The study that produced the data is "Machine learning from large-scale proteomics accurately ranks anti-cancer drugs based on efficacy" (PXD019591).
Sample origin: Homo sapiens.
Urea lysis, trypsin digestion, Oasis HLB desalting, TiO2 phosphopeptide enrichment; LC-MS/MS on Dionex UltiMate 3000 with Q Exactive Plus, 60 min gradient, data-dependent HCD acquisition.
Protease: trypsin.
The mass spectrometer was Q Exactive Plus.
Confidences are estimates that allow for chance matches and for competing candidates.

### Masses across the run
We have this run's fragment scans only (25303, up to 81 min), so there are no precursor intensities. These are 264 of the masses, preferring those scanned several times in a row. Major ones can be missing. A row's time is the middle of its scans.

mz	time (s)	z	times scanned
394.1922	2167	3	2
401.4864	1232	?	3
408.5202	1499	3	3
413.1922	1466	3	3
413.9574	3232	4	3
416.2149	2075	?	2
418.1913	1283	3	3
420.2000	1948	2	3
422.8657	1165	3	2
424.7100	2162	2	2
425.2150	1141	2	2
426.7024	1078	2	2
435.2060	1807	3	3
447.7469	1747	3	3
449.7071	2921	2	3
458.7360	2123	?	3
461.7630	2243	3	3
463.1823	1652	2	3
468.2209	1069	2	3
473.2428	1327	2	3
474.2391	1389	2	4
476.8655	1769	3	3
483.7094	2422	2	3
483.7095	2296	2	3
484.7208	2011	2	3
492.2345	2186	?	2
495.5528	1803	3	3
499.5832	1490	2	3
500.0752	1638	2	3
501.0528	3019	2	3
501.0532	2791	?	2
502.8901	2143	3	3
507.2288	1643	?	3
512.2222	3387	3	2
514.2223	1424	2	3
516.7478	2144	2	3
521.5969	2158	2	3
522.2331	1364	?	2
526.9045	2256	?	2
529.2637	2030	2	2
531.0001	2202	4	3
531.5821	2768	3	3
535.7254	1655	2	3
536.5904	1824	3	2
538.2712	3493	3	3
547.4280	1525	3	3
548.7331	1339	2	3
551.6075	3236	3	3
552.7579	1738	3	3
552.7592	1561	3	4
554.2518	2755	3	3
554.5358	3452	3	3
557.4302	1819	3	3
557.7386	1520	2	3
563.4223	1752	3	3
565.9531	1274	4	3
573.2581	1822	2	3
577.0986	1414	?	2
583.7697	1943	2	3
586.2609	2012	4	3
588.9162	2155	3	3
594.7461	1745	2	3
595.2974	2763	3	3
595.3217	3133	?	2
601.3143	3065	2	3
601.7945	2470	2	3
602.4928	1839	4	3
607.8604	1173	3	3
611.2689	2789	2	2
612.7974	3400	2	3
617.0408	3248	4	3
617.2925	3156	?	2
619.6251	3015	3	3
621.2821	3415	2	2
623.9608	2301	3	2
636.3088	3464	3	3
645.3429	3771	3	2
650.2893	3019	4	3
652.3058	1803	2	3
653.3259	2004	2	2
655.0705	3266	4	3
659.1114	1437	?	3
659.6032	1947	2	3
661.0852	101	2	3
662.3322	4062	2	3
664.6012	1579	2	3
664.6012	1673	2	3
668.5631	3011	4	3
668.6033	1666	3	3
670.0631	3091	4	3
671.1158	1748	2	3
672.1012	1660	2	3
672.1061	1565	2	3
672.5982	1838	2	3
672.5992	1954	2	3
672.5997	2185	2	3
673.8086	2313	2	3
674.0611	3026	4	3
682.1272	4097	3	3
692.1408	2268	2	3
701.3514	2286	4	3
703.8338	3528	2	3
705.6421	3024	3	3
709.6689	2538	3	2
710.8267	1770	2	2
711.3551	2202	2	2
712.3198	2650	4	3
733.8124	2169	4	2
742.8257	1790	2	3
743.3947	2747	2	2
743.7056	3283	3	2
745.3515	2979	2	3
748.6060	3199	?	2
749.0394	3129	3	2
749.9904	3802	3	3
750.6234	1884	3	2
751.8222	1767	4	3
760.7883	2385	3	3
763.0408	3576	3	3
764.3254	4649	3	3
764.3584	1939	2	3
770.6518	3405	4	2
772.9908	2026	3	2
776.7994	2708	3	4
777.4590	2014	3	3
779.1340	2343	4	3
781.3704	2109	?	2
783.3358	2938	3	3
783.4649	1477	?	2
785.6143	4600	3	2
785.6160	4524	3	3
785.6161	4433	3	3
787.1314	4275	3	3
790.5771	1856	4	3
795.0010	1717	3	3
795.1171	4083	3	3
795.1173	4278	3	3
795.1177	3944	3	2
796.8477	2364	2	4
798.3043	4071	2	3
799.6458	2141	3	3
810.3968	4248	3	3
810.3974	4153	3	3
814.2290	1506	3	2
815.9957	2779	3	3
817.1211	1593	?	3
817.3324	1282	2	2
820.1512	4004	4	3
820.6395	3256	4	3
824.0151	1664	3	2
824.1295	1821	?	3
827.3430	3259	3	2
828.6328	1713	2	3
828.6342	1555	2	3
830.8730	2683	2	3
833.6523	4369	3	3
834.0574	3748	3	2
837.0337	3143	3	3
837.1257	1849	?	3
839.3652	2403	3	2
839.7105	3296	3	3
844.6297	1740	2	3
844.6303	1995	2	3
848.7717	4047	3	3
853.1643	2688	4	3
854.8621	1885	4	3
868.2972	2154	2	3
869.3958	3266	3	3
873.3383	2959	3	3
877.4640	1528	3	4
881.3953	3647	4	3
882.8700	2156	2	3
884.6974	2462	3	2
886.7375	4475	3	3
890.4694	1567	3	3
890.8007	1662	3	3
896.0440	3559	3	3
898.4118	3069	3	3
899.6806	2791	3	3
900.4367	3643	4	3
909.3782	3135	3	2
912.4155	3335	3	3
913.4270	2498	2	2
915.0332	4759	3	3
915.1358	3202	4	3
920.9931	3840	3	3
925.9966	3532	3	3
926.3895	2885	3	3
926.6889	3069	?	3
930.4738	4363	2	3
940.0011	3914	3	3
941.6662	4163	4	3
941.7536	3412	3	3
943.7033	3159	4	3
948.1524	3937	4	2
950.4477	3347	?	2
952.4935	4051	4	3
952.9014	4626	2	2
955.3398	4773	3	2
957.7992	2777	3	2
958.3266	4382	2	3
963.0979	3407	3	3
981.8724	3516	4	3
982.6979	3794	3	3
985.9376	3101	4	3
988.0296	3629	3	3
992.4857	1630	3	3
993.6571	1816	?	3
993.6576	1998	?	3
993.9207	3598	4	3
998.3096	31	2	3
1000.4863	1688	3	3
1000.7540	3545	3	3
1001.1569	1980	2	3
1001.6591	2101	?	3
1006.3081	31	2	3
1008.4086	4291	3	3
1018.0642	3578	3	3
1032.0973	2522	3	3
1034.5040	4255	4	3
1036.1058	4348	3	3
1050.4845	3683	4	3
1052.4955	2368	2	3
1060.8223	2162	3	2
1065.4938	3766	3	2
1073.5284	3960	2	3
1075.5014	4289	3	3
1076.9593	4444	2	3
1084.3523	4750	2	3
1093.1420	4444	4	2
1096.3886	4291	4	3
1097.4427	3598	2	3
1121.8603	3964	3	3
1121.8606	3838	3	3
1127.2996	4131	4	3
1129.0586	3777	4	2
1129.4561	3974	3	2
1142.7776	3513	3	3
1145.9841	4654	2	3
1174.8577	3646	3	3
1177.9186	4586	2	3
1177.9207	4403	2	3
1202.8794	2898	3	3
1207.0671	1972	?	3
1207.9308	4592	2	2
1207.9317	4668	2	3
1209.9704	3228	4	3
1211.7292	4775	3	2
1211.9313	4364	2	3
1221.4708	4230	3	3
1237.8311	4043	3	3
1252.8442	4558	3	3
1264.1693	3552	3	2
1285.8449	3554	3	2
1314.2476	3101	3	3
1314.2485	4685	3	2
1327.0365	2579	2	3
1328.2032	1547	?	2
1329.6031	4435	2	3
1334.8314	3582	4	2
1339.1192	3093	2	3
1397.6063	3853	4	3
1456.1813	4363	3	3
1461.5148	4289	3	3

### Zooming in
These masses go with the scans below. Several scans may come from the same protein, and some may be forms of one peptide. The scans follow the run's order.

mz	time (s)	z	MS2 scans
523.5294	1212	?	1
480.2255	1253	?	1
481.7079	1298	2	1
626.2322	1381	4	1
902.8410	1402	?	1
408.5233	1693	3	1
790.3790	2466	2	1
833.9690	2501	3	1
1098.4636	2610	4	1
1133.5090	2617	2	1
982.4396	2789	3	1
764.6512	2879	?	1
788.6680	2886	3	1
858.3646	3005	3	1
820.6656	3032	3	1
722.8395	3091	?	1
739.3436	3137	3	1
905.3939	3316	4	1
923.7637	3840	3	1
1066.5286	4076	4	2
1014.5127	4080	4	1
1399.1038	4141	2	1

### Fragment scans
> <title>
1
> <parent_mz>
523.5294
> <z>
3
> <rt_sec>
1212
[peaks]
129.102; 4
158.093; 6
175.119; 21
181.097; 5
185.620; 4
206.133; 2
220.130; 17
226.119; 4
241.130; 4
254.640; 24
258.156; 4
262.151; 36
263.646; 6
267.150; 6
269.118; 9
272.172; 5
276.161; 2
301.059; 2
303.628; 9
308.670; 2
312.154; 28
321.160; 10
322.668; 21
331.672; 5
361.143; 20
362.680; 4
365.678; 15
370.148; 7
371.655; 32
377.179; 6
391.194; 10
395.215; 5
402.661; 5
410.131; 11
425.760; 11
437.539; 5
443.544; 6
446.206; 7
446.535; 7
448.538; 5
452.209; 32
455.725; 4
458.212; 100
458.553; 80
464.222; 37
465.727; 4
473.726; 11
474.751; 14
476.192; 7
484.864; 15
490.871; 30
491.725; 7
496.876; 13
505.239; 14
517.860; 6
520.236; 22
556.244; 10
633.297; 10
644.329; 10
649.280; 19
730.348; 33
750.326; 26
Peptide matches: {"GRRS[Phospho]S[Phospho]DTEEESR": "98%"}
From: Serine/Arginine-related protein 53 (RSRC1, Q96IZ7)
Matched peaks:
* 262.15 = y2
* 490.87 = precursor-H3PO4+++
* 750.33 = y6
* 520.24 = y4
* 175.12 = y1
* 361.14 = b6-H3PO4++
* 649.28 = y5
* 220.13 = b4-H3PO4++
* 410.13 = b6++
* 391.19 = y3
* 269.12 = b4++
* 303.63 = b5-H3PO4++
* 476.19 = b8-H3PO4++
* 158.09 = y1-NH3
* 517.86 = precursor-NH3+++
* 185.62 = b3++

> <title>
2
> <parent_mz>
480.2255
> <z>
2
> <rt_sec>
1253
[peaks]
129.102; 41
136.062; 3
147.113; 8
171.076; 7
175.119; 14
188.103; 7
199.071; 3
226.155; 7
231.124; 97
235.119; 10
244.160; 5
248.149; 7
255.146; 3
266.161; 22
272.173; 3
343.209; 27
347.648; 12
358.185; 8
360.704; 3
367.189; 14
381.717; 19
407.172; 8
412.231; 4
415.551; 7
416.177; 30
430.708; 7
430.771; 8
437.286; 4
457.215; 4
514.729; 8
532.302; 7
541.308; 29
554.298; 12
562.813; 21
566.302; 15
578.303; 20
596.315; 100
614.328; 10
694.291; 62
Peptide matches: {"KHPSS[Phospho]PAR": "85%", "KHPS[Phospho]SPAR": "10%"}
Same sequence; the site is what is uncertain.
From: Targeting protein for Xklp2 (TPX2, Q9ULW0)
Matched peaks under the best match:
* 596.32 = y6-H3PO4
* 694.29 = y6
* 416.18 = y7++
* 343.21 = y3
* 266.16 = b2
* 367.19 = y7-H3PO4++
* 175.12 = y1
* 347.65 = y6++
* 235.12 = internal HP
* 407.17 = y7-H2O++
* 248.15 = b2-H2O
* 412.23 = y4-H3PO4

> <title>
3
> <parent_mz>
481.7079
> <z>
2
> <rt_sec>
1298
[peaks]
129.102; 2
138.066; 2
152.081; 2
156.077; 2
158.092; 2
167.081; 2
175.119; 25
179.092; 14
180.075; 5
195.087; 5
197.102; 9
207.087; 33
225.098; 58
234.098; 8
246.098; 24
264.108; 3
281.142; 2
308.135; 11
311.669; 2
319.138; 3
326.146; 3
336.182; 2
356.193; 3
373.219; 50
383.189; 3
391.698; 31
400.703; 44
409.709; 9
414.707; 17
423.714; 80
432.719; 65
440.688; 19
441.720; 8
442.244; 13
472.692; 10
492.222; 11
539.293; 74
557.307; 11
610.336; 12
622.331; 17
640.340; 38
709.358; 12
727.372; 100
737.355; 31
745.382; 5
Peptide matches: {"HSTPS[Phospho]PTR": "99%"}
From: E3 SUMO-protein ligase RanBP2 (RANBP2, P49792)
Matched peaks:
* 727.37 = y7-H3PO4
* 539.29 = y5-H3PO4
* 432.72 = precursor-H3PO4++
* 225.10 = b2
* 373.22 = y3
* 640.34 = y6-H3PO4
* 207.09 = b2-H2O
* 175.12 = y1
* 442.24 = y4-H3PO4
* 308.14 = b3-H2O
* 492.22 = b5-H3PO4
* 197.10 = a2
* 326.15 = b3
* 356.19 = y3-NH3
* 319.14 = y5++
* 158.09 = y1-NH3

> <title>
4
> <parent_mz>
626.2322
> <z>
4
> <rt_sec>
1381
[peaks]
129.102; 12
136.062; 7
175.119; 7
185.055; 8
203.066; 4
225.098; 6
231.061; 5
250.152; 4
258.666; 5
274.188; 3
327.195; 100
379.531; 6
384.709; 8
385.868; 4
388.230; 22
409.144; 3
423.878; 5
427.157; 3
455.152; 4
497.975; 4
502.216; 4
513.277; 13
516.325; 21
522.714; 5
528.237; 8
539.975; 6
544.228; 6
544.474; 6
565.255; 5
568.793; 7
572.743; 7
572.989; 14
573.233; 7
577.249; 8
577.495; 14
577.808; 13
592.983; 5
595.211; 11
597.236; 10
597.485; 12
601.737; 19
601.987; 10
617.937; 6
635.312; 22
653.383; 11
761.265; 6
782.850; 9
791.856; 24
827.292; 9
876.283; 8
Peptide matches: {"DDSHS[Phospho]AEDS[Phospho]EDEKEDHKNVR": "90%", "DDS[Phospho]HSAEDS[Phospho]EDEKEDHKNVR": "10%"}
Same sequence; the site is what is uncertain.
From: Nuclear ubiquitous casein and cyclin-dependent kinase substrate 1 (NUCKS1, Q9H1E3)
Matched peaks under the best match:
* 327.20 = y5++
* 791.86 = y13-H3PO4++
* 635.31 = y10++
* 388.23 = y3
* 516.33 = y4
* 601.74 = precursor-H3PO4++++
* 513.28 = y8++
* 653.38 = y5
* 595.21 = b6-H3PO4
* 601.99 = precursor-H3PO4++++ isotope
* 384.71 = y6++
* 876.28 = b15-H3PO4++
* 568.79 = y9-H2O++
* 175.12 = y1
* 225.10 = internal SH
* 231.06 = b2
* 423.88 = y10+++
* 258.67 = y4++
* 250.15 = y4-NH3++
* 455.15 = b4
* 502.22 = internal EDEK
* 203.07 = a2
* 427.16 = a4
* 274.19 = y2

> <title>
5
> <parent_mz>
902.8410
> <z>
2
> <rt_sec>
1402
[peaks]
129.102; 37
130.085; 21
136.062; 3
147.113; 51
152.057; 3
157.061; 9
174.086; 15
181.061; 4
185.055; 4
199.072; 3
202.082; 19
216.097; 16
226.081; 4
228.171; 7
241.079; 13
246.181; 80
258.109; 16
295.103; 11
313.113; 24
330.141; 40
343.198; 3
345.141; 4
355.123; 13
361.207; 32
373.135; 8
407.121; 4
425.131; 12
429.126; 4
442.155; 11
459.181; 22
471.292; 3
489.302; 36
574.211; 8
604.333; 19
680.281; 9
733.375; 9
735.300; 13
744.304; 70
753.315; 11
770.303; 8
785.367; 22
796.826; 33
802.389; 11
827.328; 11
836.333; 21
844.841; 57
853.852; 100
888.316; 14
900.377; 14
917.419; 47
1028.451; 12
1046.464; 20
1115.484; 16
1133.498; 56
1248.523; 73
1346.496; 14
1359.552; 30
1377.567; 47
Peptide matches: {"NSQEDSEDS[Phospho]EDKDVK": "99%"}
From: Nuclear ubiquitous casein and cyclin-dependent kinase substrate 1 (NUCKS1, Q9H1E3)
Matched peaks:
* 853.85 = precursor-H3PO4++
* 246.18 = y2
* 1248.52 = y11-H3PO4
* 1133.50 = y10-H3PO4
* 147.11 = y1
* 917.42 = y8-H3PO4
* 1377.57 = y12-H3PO4
* 330.14 = b3
* 129.10 = y1-H2O
* 489.30 = y4
* 796.83 = y14-H3PO4++
* 361.21 = y3
* 313.11 = b3-NH3
* 459.18 = b4
* 130.09 = y1-NH3
* 1046.46 = y9-H3PO4
* 202.08 = b2
* 604.33 = y5
* 216.10 = internal SQ
* 258.11 = internal QE
* 174.09 = a2
* 900.38 = y7
* 1346.50 = y11
* 355.12 = internal QED-H2O
* 442.16 = b4-NH3
* 802.39 = y7-H3PO4
* 753.32 = y13-H3PO4++
* 733.38 = y6
* 373.14 = internal QED
* 574.21 = b5
* 228.17 = y2-H2O
* 345.14 = internal SQE
* 185.06 = b2-NH3
* 471.29 = y4-H2O
* 343.20 = y3-H2O

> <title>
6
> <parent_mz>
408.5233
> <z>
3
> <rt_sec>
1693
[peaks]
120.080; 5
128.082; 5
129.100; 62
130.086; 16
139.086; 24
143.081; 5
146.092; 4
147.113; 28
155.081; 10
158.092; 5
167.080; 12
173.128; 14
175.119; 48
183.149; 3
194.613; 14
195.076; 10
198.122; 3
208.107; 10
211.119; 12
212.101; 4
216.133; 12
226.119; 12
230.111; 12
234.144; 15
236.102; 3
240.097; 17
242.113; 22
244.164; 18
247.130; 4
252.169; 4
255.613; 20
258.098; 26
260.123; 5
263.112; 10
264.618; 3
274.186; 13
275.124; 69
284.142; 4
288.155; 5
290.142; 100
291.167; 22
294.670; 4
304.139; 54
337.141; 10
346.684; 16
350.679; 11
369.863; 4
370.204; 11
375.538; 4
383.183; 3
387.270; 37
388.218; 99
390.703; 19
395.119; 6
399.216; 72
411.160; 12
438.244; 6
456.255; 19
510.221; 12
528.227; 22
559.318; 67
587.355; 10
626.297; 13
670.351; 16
Peptide matches: {"HHPSS[Phospho]PLPGSK": "85%", "HHPS[Phospho]SPLPGSK": "15%"}
Same sequence; the site is what is uncertain.
From: KAT8 regulatory NSL complex subunit 3 (KANSL3, Q9P2N6)
Matched peaks under the best match:
* 388.22 = y4
* 275.12 = b2
* 147.11 = y1
* 242.11 = internal PGS
* 528.23 = b5-H3PO4
* 291.17 = y3
* 130.09 = y1-NH3
* 234.14 = y2
* 194.61 = y4++
* 230.11 = b4++
* 216.13 = y2-H2O
* 370.20 = y4-H2O
* 247.13 = a2
* 383.18 = y7++
* 264.62 = b5-H3PO4++

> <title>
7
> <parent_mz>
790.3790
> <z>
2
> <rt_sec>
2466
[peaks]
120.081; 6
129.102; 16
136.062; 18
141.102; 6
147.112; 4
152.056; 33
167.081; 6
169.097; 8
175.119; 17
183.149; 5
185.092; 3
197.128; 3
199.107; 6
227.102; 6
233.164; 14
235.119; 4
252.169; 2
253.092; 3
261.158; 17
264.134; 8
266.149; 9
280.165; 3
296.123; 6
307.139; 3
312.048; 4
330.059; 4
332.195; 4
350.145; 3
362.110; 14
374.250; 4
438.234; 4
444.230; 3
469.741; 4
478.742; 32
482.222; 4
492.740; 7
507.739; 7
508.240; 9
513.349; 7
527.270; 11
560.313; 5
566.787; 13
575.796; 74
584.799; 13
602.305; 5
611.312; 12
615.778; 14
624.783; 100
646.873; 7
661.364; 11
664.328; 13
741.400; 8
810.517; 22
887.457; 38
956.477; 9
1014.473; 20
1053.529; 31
Peptide matches: {"LFAPPS[Phospho]PETGEAKR": "99%"}
From: PR domain zinc finger protein 8 (PRDM8, Q9NQV8)
Matched peaks:
* 624.78 = y11++
* 575.80 = y11-H3PO4++
* 887.46 = y8
* 478.74 = y9-H3PO4++
* 1053.53 = y10-H3PO4
* 261.16 = b2
* 175.12 = y1
* 233.16 = a2
* 615.78 = y11-H2O++
* 362.11 = internal PPS[Phospho]
* 611.31 = y12-H3PO4++
* 527.27 = y10-H3PO4++
* 661.36 = y6
* 266.15 = internal APP
* 956.48 = y9-H3PO4
* 169.10 = internal AP
* 120.08 = imm. F
* 141.10 = internal AP-CO
* 227.10 = internal PE
* 199.11 = internal PE-CO
* 560.31 = y5
* 332.20 = b3
* 374.25 = y3
* 444.23 = y8++

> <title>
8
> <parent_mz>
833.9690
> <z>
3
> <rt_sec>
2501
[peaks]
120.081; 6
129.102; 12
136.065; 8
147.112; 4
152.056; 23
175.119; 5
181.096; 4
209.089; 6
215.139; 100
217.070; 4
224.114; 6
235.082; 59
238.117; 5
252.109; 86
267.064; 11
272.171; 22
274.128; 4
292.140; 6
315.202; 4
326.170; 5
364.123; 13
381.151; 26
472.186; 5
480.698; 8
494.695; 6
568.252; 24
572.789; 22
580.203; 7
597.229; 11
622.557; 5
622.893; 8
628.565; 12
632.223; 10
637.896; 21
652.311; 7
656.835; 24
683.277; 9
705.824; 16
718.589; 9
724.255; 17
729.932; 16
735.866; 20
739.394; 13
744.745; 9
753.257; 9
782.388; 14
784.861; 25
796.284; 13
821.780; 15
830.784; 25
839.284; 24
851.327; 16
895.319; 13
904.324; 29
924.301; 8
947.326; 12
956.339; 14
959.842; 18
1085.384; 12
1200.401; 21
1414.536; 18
Peptide matches: {"NHETDGGS[Phospho]AHGDDDDDGPHFEPV": "98%"}
From: E3 SUMO-protein ligase RanBP2 (RANBP2, P49792)
Matched peaks:
* 215.14 = y2
* 252.11 = b2
* 235.08 = b2-NH3
* 381.15 = b3
* 839.28 = b17-H3PO4++
* 1414.54 = y13
* 851.33 = b9-H3PO4
* 956.34 = b19-H3PO4++
* 782.39 = y7
* 895.32 = y16++
* 364.12 = b3-NH3
* 597.23 = b5
* 753.26 = b15-H3PO4++
* 580.20 = b5-NH3
* 224.11 = a2
* 494.70 = b10-H3PO4++
* 292.14 = internal GPH
* 120.08 = imm. F
* 326.17 = y3-H2O

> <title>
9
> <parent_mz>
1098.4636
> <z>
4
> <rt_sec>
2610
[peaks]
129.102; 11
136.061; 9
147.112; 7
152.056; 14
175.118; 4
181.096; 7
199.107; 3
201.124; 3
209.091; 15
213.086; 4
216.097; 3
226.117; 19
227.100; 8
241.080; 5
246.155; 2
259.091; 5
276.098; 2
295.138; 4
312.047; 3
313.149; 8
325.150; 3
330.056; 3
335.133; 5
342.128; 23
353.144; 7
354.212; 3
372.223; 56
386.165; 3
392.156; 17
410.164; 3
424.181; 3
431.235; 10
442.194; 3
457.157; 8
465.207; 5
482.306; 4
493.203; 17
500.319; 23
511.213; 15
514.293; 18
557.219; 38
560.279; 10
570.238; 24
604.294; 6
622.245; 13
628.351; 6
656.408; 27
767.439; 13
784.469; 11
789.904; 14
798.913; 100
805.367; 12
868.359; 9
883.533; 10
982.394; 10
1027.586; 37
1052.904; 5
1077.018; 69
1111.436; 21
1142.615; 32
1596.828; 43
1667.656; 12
Peptide matches: {"EPGSGTESDTS[Phospho]PDFHNQENEPSQEDPEDLDGSVQGVKPQK": "55%", "EPGS[Phospho]GTESDTSPDFHNQENEPSQEDPEDLDGSVQGVKPQK": "15%", "EPGSGTES[Phospho]DTSPDFHNQENEPSQEDPEDLDGSVQGVKPQK": "10%", "EPGSGTESDT[Phospho]SPDFHNQENEPSQEDPEDLDGSVQGVKPQK": "5%"}
Same sequence; the site is what is uncertain.
From: Chromatin modification-related protein MEAF6 (MEAF6, Q9HAF1)
Matched peaks under the best match:
* 798.91 = y15++
* 1077.02 = y20++
* 372.22 = y3
* 1596.83 = y15
* 557.22 = internal PSQED
* 1027.59 = y10
* 1142.62 = y11
* 656.41 = y6
* 570.24 = internal PEDLD
* 500.32 = y4
* 342.13 = internal EDP
* 226.12 = internal PQ
* 514.29 = y10++
* 511.21 = b6-H2O
* 209.09 = b2-H2O
* 789.90 = y15-H2O++
* 767.44 = y7-NH3
* 784.47 = y7
* 129.10 = y1-H2O
* 883.53 = y8
* 457.16 = internal DPED
* 227.10 = b2
* 313.15 = internal PSQ
* 353.14 = b4-H2O
* 147.11 = y1
* 628.35 = y12++
* 213.09 = internal PD
* 295.14 = internal PSQ-H2O
* 482.31 = y4-H2O
* 354.21 = y3-H2O
* 199.11 = a2
* 410.16 = b5-H2O
* 442.19 = internal EPSQ
* 216.10 = internal SQ

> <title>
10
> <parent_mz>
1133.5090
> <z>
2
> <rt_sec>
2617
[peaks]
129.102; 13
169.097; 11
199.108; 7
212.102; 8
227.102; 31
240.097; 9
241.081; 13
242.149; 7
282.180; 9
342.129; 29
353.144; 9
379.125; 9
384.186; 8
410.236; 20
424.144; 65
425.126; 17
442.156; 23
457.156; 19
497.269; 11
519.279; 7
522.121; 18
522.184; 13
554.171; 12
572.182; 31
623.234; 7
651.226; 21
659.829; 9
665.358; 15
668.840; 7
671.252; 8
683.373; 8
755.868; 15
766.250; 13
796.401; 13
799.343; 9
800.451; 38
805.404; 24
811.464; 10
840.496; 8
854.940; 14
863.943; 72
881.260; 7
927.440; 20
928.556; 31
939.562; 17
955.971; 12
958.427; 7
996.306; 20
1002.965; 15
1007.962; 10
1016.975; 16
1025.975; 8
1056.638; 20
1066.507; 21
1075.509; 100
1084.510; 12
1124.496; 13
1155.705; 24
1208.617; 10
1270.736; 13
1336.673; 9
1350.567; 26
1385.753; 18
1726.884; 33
Peptide matches: {"QES[Phospho]DPEDDDVKKPALQSSVV": "99%"}
From: Pinin (PNN, Q9H307)
Matched peaks:
* 863.94 = y16++
* 800.45 = y8
* 1726.88 = y16
* 572.18 = internal PEDDD
* 928.56 = y9
* 342.13 = internal DPE
* 1155.71 = y11
* 442.16 = b4-H3PO4
* 1056.64 = y10
* 457.16 = internal DPED
* 522.12 = b4-H2O
* 1385.75 = y13
* 854.94 = y16-H2O++
* 1124.50 = precursor-H2O++
* 241.08 = b2-NH3
* 1270.74 = y12
* 955.97 = y18-H3PO4++
* 1084.51 = precursor-H3PO4++
* 497.27 = internal PALQS
* 240.10 = b2-H2O
* 282.18 = internal PAL
* 671.25 = internal PEDDDV
* 1025.98 = b19-H3PO4++
* 881.26 = b7
* 519.28 = y5

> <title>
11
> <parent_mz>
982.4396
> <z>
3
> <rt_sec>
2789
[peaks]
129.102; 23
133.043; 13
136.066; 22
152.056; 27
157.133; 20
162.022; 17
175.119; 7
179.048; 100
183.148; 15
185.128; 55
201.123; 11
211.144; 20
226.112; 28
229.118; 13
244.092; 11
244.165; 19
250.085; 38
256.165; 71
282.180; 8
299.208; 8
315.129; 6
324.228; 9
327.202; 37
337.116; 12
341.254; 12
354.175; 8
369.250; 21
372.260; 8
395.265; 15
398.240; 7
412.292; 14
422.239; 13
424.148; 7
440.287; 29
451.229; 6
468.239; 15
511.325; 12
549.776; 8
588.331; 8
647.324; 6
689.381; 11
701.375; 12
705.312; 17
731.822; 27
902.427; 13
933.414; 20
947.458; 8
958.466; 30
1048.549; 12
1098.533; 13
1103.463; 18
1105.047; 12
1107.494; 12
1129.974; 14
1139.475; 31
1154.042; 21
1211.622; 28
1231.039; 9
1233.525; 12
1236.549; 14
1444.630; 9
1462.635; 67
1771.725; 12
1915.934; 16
Peptide matches: {"LPPQQHIYAYPQQMHT[Phospho]PPVQSSSAC[Carbamidomethyl]": "90%"}
From: E3 SUMO-protein ligase RanBP2 (RANBP2, P49792)
Matched peaks:
* 179.05 = y1
* 250.09 = y2
* 958.47 = b16-H3PO4++
* 1211.62 = b10
* 1154.04 = b19++
* 211.14 = b2
* 1915.93 = b16-H3PO4
* 183.15 = a2
* 133.04 = imm. C(cam)
* 422.24 = internal PPVQ
* 701.38 = b6
* 1105.05 = b19-H3PO4++
* 337.12 = y3
* 1048.55 = b9
* 354.18 = internal PQQ
* 424.15 = y4
* 451.23 = internal PPQQ

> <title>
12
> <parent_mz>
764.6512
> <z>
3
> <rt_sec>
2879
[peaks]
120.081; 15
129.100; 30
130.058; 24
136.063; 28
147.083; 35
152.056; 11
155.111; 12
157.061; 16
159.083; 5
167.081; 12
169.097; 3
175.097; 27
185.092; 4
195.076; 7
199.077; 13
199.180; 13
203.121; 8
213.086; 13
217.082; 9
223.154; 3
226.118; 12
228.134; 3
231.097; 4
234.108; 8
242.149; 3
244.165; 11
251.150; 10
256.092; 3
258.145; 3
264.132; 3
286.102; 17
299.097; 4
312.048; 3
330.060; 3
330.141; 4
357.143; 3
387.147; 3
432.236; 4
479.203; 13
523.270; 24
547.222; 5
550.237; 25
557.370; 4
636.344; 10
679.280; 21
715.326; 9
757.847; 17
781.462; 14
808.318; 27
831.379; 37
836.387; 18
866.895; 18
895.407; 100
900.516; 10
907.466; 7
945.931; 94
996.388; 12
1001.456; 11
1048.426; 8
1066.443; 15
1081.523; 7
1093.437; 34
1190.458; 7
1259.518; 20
Peptide matches: {"SSETGAFRVPS[Phospho]PGMEEAGC[Carbamidomethyl]SR": "99%"}
From: BRCA1-A complex subunit RAP80 (UIMC1, Q96RL1)
Matched peaks:
* 895.41 = y17-H3PO4++
* 945.93 = y18-H3PO4++
* 831.38 = y15-H3PO4++
* 1093.44 = y10
* 808.32 = y7
* 550.24 = y5
* 679.28 = y6
* 1259.52 = y12-H3PO4
* 836.39 = b8
* 866.90 = y16-H3PO4++
* 757.85 = y14-H3PO4++
* 286.10 = b3-H2O
* 157.06 = b2-H2O
* 120.08 = imm. F
* 479.20 = y4
* 996.39 = y9
* 217.08 = internal SE
* 547.22 = y10++
* 432.24 = internal GAFR
* 231.10 = y4-H2O++
* 387.15 = b4-H2O

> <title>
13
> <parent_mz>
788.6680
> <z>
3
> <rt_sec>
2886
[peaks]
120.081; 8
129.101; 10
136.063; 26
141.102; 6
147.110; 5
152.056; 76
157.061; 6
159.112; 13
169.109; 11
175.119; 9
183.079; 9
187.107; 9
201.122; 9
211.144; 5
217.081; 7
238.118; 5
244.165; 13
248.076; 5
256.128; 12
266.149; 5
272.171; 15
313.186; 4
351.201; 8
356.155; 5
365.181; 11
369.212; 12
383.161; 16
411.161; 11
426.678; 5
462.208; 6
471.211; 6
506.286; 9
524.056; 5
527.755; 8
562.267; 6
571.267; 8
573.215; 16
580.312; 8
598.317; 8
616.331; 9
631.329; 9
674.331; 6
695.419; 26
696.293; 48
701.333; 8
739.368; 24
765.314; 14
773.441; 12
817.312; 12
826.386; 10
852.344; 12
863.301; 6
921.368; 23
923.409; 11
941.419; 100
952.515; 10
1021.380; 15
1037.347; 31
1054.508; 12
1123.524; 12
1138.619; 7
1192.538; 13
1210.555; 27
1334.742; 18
Peptide matches: {"LPASPSGSEDLSSVSSS[Phospho]PTSS[Phospho]PK": "98%"}
From: KAT8 regulatory NSL complex subunit 3 (KANSL3, Q9P2N6)
Matched peaks:
* 941.42 = b10
* 696.29 = y6
* 1037.35 = y9
* 1210.56 = b13-H2O
* 383.16 = y7-H3PO4++
* 573.22 = internal PSGSED
* 765.31 = y7-H3PO4
* 159.11 = internal SV-CO
* 244.17 = y2
* 1054.51 = b11
* 852.34 = y8-H3PO4
* 369.21 = b4
* 256.13 = internal PAS
* 1123.52 = b12-H2O
* 411.16 = y3
* 923.41 = b10-H2O
* 129.10 = y1-H2O
* 826.39 = b9
* 187.11 = internal SV
* 201.12 = internal LS
* 598.32 = y6-H3PO4
* 351.20 = b4-H2O
* 217.08 = internal SE
* 863.30 = y7
* 426.68 = y8-H3PO4++
* 147.11 = y1
* 211.14 = b2
* 238.12 = internal PAS-H2O
* 313.19 = y3-H3PO4

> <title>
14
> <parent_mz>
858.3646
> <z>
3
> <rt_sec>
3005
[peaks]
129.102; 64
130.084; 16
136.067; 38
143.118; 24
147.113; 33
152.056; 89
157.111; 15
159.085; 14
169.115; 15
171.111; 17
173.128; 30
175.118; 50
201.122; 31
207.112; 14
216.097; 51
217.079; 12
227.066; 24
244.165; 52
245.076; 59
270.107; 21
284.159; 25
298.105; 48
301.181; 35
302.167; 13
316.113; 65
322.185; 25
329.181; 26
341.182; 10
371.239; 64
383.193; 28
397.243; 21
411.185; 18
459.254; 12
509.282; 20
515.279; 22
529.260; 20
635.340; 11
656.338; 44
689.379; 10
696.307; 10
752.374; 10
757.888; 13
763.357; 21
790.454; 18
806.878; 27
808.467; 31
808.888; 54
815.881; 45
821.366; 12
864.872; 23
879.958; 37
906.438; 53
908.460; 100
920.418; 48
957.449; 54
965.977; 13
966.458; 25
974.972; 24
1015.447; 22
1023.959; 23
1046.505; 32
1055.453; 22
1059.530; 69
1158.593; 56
Peptide matches: {"EDALDDSVSSSSVHAS[Phospho]PLASS[Phospho]PVR": "65%", "EDALDDSVSSSSVHAS[Phospho]PLAS[Phospho]SPVR": "20%"}
Same sequence; the site is what is uncertain.
From: E3 SUMO-protein ligase RanBP2 (RANBP2, P49792) (or a close relative)
Matched peaks under the best match:
* 316.11 = b3
* 371.24 = y3
* 245.08 = b2
* 906.44 = y8
* 175.12 = y1
* 298.11 = b3-H2O
* 815.88 = y16-H3PO4++
* 1046.51 = y10-H3PO4
* 808.47 = y8-H3PO4
* 966.46 = y19-H3PO4++
* 227.07 = b2-H2O
* 1023.96 = y20-H3PO4++
* 864.87 = y16++
* 411.19 = b4-H2O
* 217.08 = a2
* 696.31 = y6

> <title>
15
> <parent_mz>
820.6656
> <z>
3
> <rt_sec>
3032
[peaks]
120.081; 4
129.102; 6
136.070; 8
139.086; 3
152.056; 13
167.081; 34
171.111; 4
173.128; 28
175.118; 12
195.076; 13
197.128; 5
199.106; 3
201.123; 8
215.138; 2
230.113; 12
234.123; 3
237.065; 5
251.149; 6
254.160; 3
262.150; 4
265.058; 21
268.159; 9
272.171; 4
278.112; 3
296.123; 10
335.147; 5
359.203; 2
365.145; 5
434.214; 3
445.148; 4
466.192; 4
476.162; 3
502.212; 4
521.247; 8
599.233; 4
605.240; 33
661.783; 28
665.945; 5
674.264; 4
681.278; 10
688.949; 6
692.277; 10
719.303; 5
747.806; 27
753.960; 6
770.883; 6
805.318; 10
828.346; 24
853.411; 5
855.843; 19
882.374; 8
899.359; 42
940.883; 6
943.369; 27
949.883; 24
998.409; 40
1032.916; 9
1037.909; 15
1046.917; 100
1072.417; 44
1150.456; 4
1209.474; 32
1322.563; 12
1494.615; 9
Peptide matches: {"SLPS[Phospho]PTSTDGDIHEDFC[Carbamidomethyl]SVC[Carbamidomethyl]R": "99%"}
From: PHD finger protein 21A (PHF21A, Q96BD5)
Matched peaks:
* 1072.42 = y8
* 899.36 = y15++
* 998.41 = y17++
* 605.24 = y9++
* 1209.47 = y9
* 173.13 = a2
* 661.78 = y10++
* 943.37 = y7
* 747.81 = y12++
* 949.88 = y16++
* 828.35 = y6
* 265.06 = internal PS[Phospho]
* 855.84 = y14++
* 1322.56 = y10
* 175.12 = y1
* 805.32 = y13++
* 681.28 = y5
* 1494.62 = y12
* 1032.92 = y18-H3PO4++
* 201.12 = b2
* 521.25 = y4
* 940.88 = y16-H2O++
* 251.15 = internal IH
* 753.96 = y19+++
* 719.30 = y11++
* 335.15 = y2
* 237.07 = internal PS[Phospho]-CO
* 502.21 = internal PTSTD
* 120.08 = imm. F
* 171.11 = internal PT-CO
* 199.11 = internal PT
* 434.21 = y3

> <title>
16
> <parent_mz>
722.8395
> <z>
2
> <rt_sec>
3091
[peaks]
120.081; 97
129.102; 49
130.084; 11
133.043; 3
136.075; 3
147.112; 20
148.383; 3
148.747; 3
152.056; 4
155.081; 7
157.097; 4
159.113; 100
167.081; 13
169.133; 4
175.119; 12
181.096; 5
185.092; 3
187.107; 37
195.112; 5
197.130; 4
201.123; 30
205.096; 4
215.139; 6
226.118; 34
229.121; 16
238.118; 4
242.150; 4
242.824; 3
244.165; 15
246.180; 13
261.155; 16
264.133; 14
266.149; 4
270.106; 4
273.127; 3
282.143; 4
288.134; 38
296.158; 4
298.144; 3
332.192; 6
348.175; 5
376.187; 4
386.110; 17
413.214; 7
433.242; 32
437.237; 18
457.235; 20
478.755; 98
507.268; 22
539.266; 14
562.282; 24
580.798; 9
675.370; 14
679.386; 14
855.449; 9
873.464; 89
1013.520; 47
Peptide matches: {"SVFGT[Phospho]PTLETANK": "99%"}
From: E3 SUMO-protein ligase RanBP2 (RANBP2, P49792)
Matched peaks:
* 159.11 = a2
* 478.76 = y9-H3PO4++
* 120.08 = imm. F
* 873.46 = y8
* 129.10 = y1-H2O
* 1013.52 = y10-H3PO4
* 187.11 = b2
* 433.24 = y4
* 562.28 = y5
* 507.27 = y10-H3PO4++
* 147.11 = y1
* 437.24 = y8++
* 386.11 = internal FGT[Phospho]
* 261.16 = y2
* 675.37 = y6
* 130.08 = y1-NH3
* 580.80 = y11-H3PO4++
* 855.45 = y8-H2O
* 215.14 = internal TL
* 332.19 = y3
* 205.10 = internal FG
* 197.13 = internal TL-H2O

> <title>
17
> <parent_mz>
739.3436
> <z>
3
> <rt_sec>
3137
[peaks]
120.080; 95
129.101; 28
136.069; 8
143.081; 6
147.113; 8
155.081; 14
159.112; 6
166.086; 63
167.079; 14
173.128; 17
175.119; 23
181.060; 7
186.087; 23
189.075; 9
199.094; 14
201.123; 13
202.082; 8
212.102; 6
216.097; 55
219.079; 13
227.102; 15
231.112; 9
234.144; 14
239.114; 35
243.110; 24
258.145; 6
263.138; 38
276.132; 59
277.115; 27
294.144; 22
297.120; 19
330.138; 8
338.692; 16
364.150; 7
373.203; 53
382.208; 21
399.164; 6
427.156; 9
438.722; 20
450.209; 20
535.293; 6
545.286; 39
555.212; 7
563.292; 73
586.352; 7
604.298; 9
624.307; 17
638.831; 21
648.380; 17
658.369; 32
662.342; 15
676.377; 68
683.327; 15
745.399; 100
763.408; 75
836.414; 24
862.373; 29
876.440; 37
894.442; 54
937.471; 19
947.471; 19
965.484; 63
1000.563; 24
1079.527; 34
Peptide matches: {"HTGPGLLSMANQGQNTNNSQF": "99%"}
From: E3 SUMO-protein ligase RanBP2 (RANBP2, P49792)
Matched peaks:
* 745.40 = b8-H2O
* 120.08 = imm. F
* 763.41 = b8
* 563.29 = b6
* 676.38 = b7
* 166.09 = y1
* 965.48 = b10
* 276.13 = y2-H2O
* 216.10 = internal NT
* 894.44 = b9
* 373.20 = b8-H2O++
* 545.29 = b6-H2O
* 876.44 = b9-H2O
* 239.11 = b2
* 1079.53 = b11
* 658.37 = b7-H2O
* 277.12 = y2-NH3
* 243.11 = internal NQ
* 186.09 = internal AN
* 294.14 = y2
* 382.21 = b8++
* 438.72 = b9-H2O++
* 450.21 = b5
* 947.47 = b10-H2O
* 648.38 = a7
* 173.13 = internal LS-CO
* 338.69 = b7++
* 155.08 = internal GP
* 201.12 = internal LS
* 219.08 = internal SM
* 604.30 = b12++
* 330.14 = internal NTN
* 202.08 = internal NS
* 364.15 = y3-NH3
* 212.10 = internal GPG

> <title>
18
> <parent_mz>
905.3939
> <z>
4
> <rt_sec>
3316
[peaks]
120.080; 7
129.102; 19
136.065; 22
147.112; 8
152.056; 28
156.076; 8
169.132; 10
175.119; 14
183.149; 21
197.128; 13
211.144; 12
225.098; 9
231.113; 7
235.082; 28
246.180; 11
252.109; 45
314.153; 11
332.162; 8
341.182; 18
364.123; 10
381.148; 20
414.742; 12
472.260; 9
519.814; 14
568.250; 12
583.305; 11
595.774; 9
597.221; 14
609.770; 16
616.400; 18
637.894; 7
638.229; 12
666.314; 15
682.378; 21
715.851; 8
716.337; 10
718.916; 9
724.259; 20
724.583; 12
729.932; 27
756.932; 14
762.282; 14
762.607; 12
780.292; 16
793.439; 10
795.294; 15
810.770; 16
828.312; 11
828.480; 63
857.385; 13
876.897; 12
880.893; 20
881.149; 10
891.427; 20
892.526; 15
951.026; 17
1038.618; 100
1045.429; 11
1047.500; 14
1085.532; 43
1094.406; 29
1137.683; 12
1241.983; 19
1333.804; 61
Against scan 8, this peptide measures about 1118.66 Da heavier. The peaks in common include that scan's b2, b3 and b5. Shifted by that mass: scan 8's y2 to 1333.80 (y12 here).
Peptide matches: {"NHETDGGS[Phospho]AHGDDDDDGPHFEPVVPLPDKIEVK": "85%", "NHET[Phospho]DGGSAHGDDDDDGPHFEPVVPLPDKIEVK": "5%"}
Same sequence; the site is what is uncertain.
From: E3 SUMO-protein ligase RanBP2 (RANBP2, P49792)
Matched peaks under the best match:
* 1038.62 = y9
* 828.48 = y7
* 1333.80 = y12
* 252.11 = b2
* 1094.41 = b21-H3PO4++
* 235.08 = b2-NH3
* 682.38 = internal PDKIEV
* 183.15 = internal PL-CO
* 880.89 = precursor-H3PO4++++
* 381.15 = b3
* 1241.98 = b24-H3PO4++
* 129.10 = y1-H2O
* 616.40 = y5
* 341.18 = internal PDK
* 951.03 = y17++
* 810.77 = b16-H3PO4++
* 780.29 = b8-H3PO4
* 519.81 = y9++
* 597.22 = b5
* 197.13 = internal PV
* 1137.68 = y10
* 638.23 = b13-H3PO4++
* 211.14 = internal PL
* 414.74 = y7++
* 246.18 = y2
* 583.31 = internal PDKIE
* 364.12 = b3-NH3
* 169.13 = internal PV-CO
* 881.15 = precursor-H3PO4++++ isotope
* 147.11 = y1
* 120.08 = imm. F

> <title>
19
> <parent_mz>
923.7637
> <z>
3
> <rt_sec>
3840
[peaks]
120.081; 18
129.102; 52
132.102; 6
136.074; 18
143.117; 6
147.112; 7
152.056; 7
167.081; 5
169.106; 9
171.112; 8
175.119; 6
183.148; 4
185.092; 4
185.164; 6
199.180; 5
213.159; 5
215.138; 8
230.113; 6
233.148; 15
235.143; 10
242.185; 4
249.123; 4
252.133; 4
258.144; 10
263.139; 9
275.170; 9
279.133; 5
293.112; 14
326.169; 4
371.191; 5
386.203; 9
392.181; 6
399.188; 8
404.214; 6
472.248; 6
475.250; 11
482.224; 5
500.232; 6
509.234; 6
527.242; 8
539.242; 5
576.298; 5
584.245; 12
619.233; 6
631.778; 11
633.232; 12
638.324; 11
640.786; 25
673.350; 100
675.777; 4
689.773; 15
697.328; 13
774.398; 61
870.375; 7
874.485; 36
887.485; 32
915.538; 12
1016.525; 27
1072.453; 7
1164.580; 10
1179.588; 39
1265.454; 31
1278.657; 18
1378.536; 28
Peptide matches: {"KPEDS[Phospho]PSDDDVLIVYELTPTAEQK": "85%", "KPEDSPS[Phospho]DDDVLIVYELTPTAEQK": "10%"}
Same sequence; the site is what is uncertain.
From: E3 SUMO-protein ligase RanBP2 (RANBP2, P49792)
Matched peaks under the best match:
* 673.35 = y6
* 774.40 = y7
* 129.10 = y1-H2O
* 1179.59 = y10
* 887.49 = y8
* 1265.45 = b11
* 1378.54 = b12
* 1016.53 = y9
* 640.79 = b12-H3PO4++
* 1278.66 = y11
* 136.07 = imm. Y
* 689.77 = b12++
* 293.11 = internal YE
* 697.33 = b13-H3PO4++
* 633.23 = b11++
* 584.25 = b11-H3PO4++
* 475.25 = y4
* 235.14 = internal VY-CO
* 258.14 = y2-NH3
* 386.20 = y3-H2O
* 275.17 = y2
* 263.14 = internal VY
* 215.14 = internal LT
* 399.19 = internal PTAE
* 527.24 = internal PTAEQ
* 147.11 = y1
* 392.18 = internal VYE
* 185.16 = internal VL-CO
* 404.21 = y3
* 213.16 = internal VL
* 576.30 = y5
* 539.24 = b5-H3PO4
* 167.08 = internal PS-H2O
* 371.19 = internal TPTA
* 185.09 = internal PS

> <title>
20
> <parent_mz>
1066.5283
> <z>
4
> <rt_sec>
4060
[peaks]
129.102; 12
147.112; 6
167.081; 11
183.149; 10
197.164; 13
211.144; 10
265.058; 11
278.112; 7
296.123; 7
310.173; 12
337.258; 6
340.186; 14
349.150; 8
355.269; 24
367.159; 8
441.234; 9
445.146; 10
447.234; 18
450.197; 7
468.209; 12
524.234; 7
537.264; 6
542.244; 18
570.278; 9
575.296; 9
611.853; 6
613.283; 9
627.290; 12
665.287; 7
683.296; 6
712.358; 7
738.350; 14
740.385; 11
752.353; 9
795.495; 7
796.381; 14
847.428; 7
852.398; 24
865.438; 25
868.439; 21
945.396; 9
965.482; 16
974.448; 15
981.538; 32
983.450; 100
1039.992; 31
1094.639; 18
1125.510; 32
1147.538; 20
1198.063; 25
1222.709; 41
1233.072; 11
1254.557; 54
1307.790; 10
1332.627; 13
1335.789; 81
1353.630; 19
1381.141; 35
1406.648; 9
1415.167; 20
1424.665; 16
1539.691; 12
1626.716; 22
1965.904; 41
Peptide matches: {"KIIPTLEEGLQLPS[Phospho]PTATSQLPLESDAVEC[Carbamidomethyl]LNYQHYK": "98%"}
From: Heterogeneous nuclear ribonucleoprotein K (HNRNPK, P61978)
Matched peaks:
* 983.45 = y16++
* 1335.79 = b12
* 1254.56 = y9
* 1965.90 = y16
* 1222.71 = b11
* 1125.51 = y8
* 1039.99 = y17++
* 1198.06 = y20++
* 852.40 = y6
* 355.27 = b3
* 1626.72 = y13
* 1147.54 = y19++
* 1353.63 = y10
* 542.24 = internal PLESD
* 1094.64 = b10
* 447.23 = y3
* 965.48 = y7
* 1424.67 = y11
* 974.45 = y16-H2O++
* 340.19 = internal PLE
* 738.35 = y5
* 1332.63 = y23++
* 310.17 = y2
* 1539.69 = y12
* 129.10 = y1-H2O
* 265.06 = internal PS[Phospho]
* 183.15 = internal IP-CO
* 211.14 = internal IP
* 1307.79 = a12
* 613.28 = internal PLESDA
* 570.28 = internal PTLEE
* 441.23 = internal PTLE
* 1406.65 = y11-H2O
* 575.30 = y4
* 278.11 = internal NY
* 795.50 = b7
* 337.26 = b3-H2O
* 611.85 = b11++
* 147.11 = y1

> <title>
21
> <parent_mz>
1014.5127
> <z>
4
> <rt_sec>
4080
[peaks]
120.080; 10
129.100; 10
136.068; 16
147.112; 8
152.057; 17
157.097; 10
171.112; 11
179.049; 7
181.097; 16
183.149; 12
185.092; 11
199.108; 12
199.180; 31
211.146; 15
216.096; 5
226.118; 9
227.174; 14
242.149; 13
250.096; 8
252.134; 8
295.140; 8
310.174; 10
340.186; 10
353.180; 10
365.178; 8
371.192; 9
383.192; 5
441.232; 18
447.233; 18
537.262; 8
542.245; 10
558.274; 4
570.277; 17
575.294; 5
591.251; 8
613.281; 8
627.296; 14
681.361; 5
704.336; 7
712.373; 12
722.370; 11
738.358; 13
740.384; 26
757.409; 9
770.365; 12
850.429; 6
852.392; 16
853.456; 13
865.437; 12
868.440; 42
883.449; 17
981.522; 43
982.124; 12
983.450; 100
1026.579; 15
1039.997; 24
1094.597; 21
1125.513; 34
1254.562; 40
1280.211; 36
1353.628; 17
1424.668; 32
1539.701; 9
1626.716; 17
Relative to scan 20, the neutral mass is about 208.06 Da lighter. The peaks in common include scan 20's y8, y9, y10, y11, y12, y13, y16++ and y17++.
Peptide matches: {"IIPTLEEGLQLPSPTATSQLPLESDAVEC[Carbamidomethyl]LNYQHYK": "90%"}
From: Heterogeneous nuclear ribonucleoprotein K (HNRNPK, P61978)
Matched peaks:
* 983.45 = y16++
* 1254.56 = y9
* 1125.51 = y8
* 1424.67 = y11
* 199.18 = a2
* 1040.00 = y17++
* 1094.60 = b10
* 441.23 = internal PTLE
* 447.23 = y3
* 570.28 = internal PTLEE
* 1626.72 = y13
* 1353.63 = y10
* 852.39 = y6
* 181.10 = internal PT-H2O
* 211.15 = internal IP
* 227.17 = b2
* 627.30 = internal PTLEEG
* 853.46 = b8
* 738.36 = y5
* 242.15 = internal LQ
* 199.11 = internal PT
* 183.15 = internal IP-CO
* 185.09 = internal PS
* 171.11 = internal GL
* 340.19 = internal PLE
* 129.10 = y1-H2O
* 542.25 = internal PLESD
* 310.17 = y2
* 157.10 = internal PS-CO
* 371.19 = internal PTAT
* 1539.70 = y12
* 147.11 = y1
* 613.28 = internal PLESDA
* 383.19 = internal PSPT
* 216.10 = internal SQ
* 575.29 = y4
* 558.27 = y4-NH3

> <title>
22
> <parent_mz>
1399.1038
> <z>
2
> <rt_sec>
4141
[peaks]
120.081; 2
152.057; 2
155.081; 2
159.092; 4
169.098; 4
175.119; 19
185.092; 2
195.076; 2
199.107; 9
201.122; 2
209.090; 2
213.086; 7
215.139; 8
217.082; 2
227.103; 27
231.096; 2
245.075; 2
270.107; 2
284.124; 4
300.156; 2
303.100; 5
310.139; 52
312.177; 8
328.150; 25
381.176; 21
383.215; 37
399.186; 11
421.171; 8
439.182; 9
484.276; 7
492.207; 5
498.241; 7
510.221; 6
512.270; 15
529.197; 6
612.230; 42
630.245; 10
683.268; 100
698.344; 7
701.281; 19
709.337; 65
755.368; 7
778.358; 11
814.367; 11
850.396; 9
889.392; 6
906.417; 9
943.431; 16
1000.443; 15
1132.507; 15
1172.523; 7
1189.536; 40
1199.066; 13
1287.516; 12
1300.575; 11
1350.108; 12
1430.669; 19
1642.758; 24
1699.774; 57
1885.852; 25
Peptide matches: {"[Acetyl]-MEPETALWGPDLQGPEQS[Phospho]PNDAHR": "99%"}
From: Zinc finger protein 629 (ZNF629, Q9UEG4)
Matched peaks:
* 683.27 = b6-H2O
* 709.34 = y6
* 1699.77 = y16-H3PO4
* 310.14 = internal PET-H2O
* 612.23 = b5-H2O
* 1189.54 = y11-H3PO4
* 383.22 = y3
* 227.10 = internal EP
* 328.15 = internal PET
* 1885.85 = y17-H3PO4
* 1642.76 = y15-H3PO4
* 1430.67 = y13-H3PO4
* 701.28 = b6
* 175.12 = y1
* 943.43 = y17-H3PO4++
* 1132.51 = y10-H3PO4
* 512.27 = internal PETAL
* 1000.44 = b8
* 1199.07 = y22-H3PO4++
* 1287.52 = y11
* 1350.11 = precursor-H3PO4++
* 778.36 = y7-H3PO4
* 814.37 = b7
* 399.19 = internal PETA
* 630.25 = b5
* 199.11 = internal EP-CO
* 850.40 = y16-H3PO4++
* 906.42 = y8-H3PO4
* 312.18 = y2
* 498.24 = y4
* 213.09 = internal PD
* 529.20 = b4
* 303.10 = b2
* 284.12 = internal GPE
* 159.09 = imm. W
* 270.11 = internal GPD
* 185.09 = internal PD-CO
* 231.10 = internal ET
* 209.09 = internal EP-H2O
* 155.08 = internal GP

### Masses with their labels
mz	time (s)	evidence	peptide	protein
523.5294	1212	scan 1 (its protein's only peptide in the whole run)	GRRS[Phospho]S[Phospho]DTEEESR	RSRC1 (rests on one peptide)
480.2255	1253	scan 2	KHPSS[Phospho]PAR (site uncertain)	TPX2
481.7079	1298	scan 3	HSTPS[Phospho]PTR	RANBP2
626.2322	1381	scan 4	DDSHS[Phospho]AEDS[Phospho]EDEKEDHKNVR (site uncertain)	NUCKS1
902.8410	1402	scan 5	NSQEDSEDS[Phospho]EDKDVK	NUCKS1
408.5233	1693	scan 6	HHPSS[Phospho]PLPGSK (site uncertain)	KANSL3
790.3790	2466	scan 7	LFAPPS[Phospho]PETGEAKR	PRDM8
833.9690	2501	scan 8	NHETDGGS[Phospho]AHGDDDDDGPHFEPV	RANBP2
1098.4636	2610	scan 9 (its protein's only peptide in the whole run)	EPGSGTESDTS[Phospho]PDFHNQENEPSQEDPEDLDGSVQGVKPQK (site uncertain)	MEAF6 (rests on one peptide)
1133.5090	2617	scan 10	QES[Phospho]DPEDDDVKKPALQSSVV	PNN
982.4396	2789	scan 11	LPPQQHIYAYPQQMHT[Phospho]PPVQSSSAC[Carbamidomethyl]	RANBP2
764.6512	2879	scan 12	SSETGAFRVPS[Phospho]PGMEEAGC[Carbamidomethyl]SR	UIMC1
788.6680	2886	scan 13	LPASPSGSEDLSSVSSS[Phospho]PTSS[Phospho]PK	KANSL3
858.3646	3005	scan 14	EDALDDSVSSSSVHAS[Phospho]PLASS[Phospho]PVR (site uncertain)	RANBP2 (or a close relative)
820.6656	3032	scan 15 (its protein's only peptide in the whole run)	SLPS[Phospho]PTSTDGDIHEDFC[Carbamidomethyl]SVC[Carbamidomethyl]R	PHF21A (rests on one peptide)
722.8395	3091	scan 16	SVFGT[Phospho]PTLETANK	RANBP2
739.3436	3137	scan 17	HTGPGLLSMANQGQNTNNSQF	RANBP2
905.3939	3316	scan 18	NHETDGGS[Phospho]AHGDDDDDGPHFEPVVPLPDKIEVK (site uncertain)	RANBP2
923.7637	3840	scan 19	KPEDS[Phospho]PSDDDVLIVYELTPTAEQK (site uncertain)	RANBP2
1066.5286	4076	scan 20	KIIPTLEEGLQLPS[Phospho]PTATSQLPLESDAVEC[Carbamidomethyl]LNYQHYK	HNRNPK
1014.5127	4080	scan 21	IIPTLEEGLQLPSPTATSQLPLESDAVEC[Carbamidomethyl]LNYQHYK	HNRNPK
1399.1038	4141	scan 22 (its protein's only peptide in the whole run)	[Acetyl]-MEPETALWGPDLQGPEQS[Phospho]PNDAHR	ZNF629 (rests on one peptide)

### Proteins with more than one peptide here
- Scans 3, 8, 11, 14, 16, 17, 18 and 19: 8 peptides of E3 SUMO-protein ligase RanBP2 (RANBP2, P49792). These scans cover residues 777-784, 908-932, 1140-1185, 2231-2254, 2622-2645 and 3152-3172 of its 3224 residues. 1 of the peptides could also come from a close relative.
- Scans 4 and 5: 2 peptides of Nuclear ubiquitous casein and cyclin-dependent kinase substrate 1 (NUCKS1, Q9H1E3). These scans cover residues 53-67 and 71-90 of its 243 residues.
- Scans 6 and 13: 2 peptides of KAT8 regulatory NSL complex subunit 3 (KANSL3, Q9P2N6). These scans cover residues 520-542 and 629-639 of its 904 residues.
- Scans 20 and 21: 2 peptides of Heterogeneous nuclear ribonucleoprotein K (HNRNPK, P61978). These scans cover residues 103-139 of its 463 residues.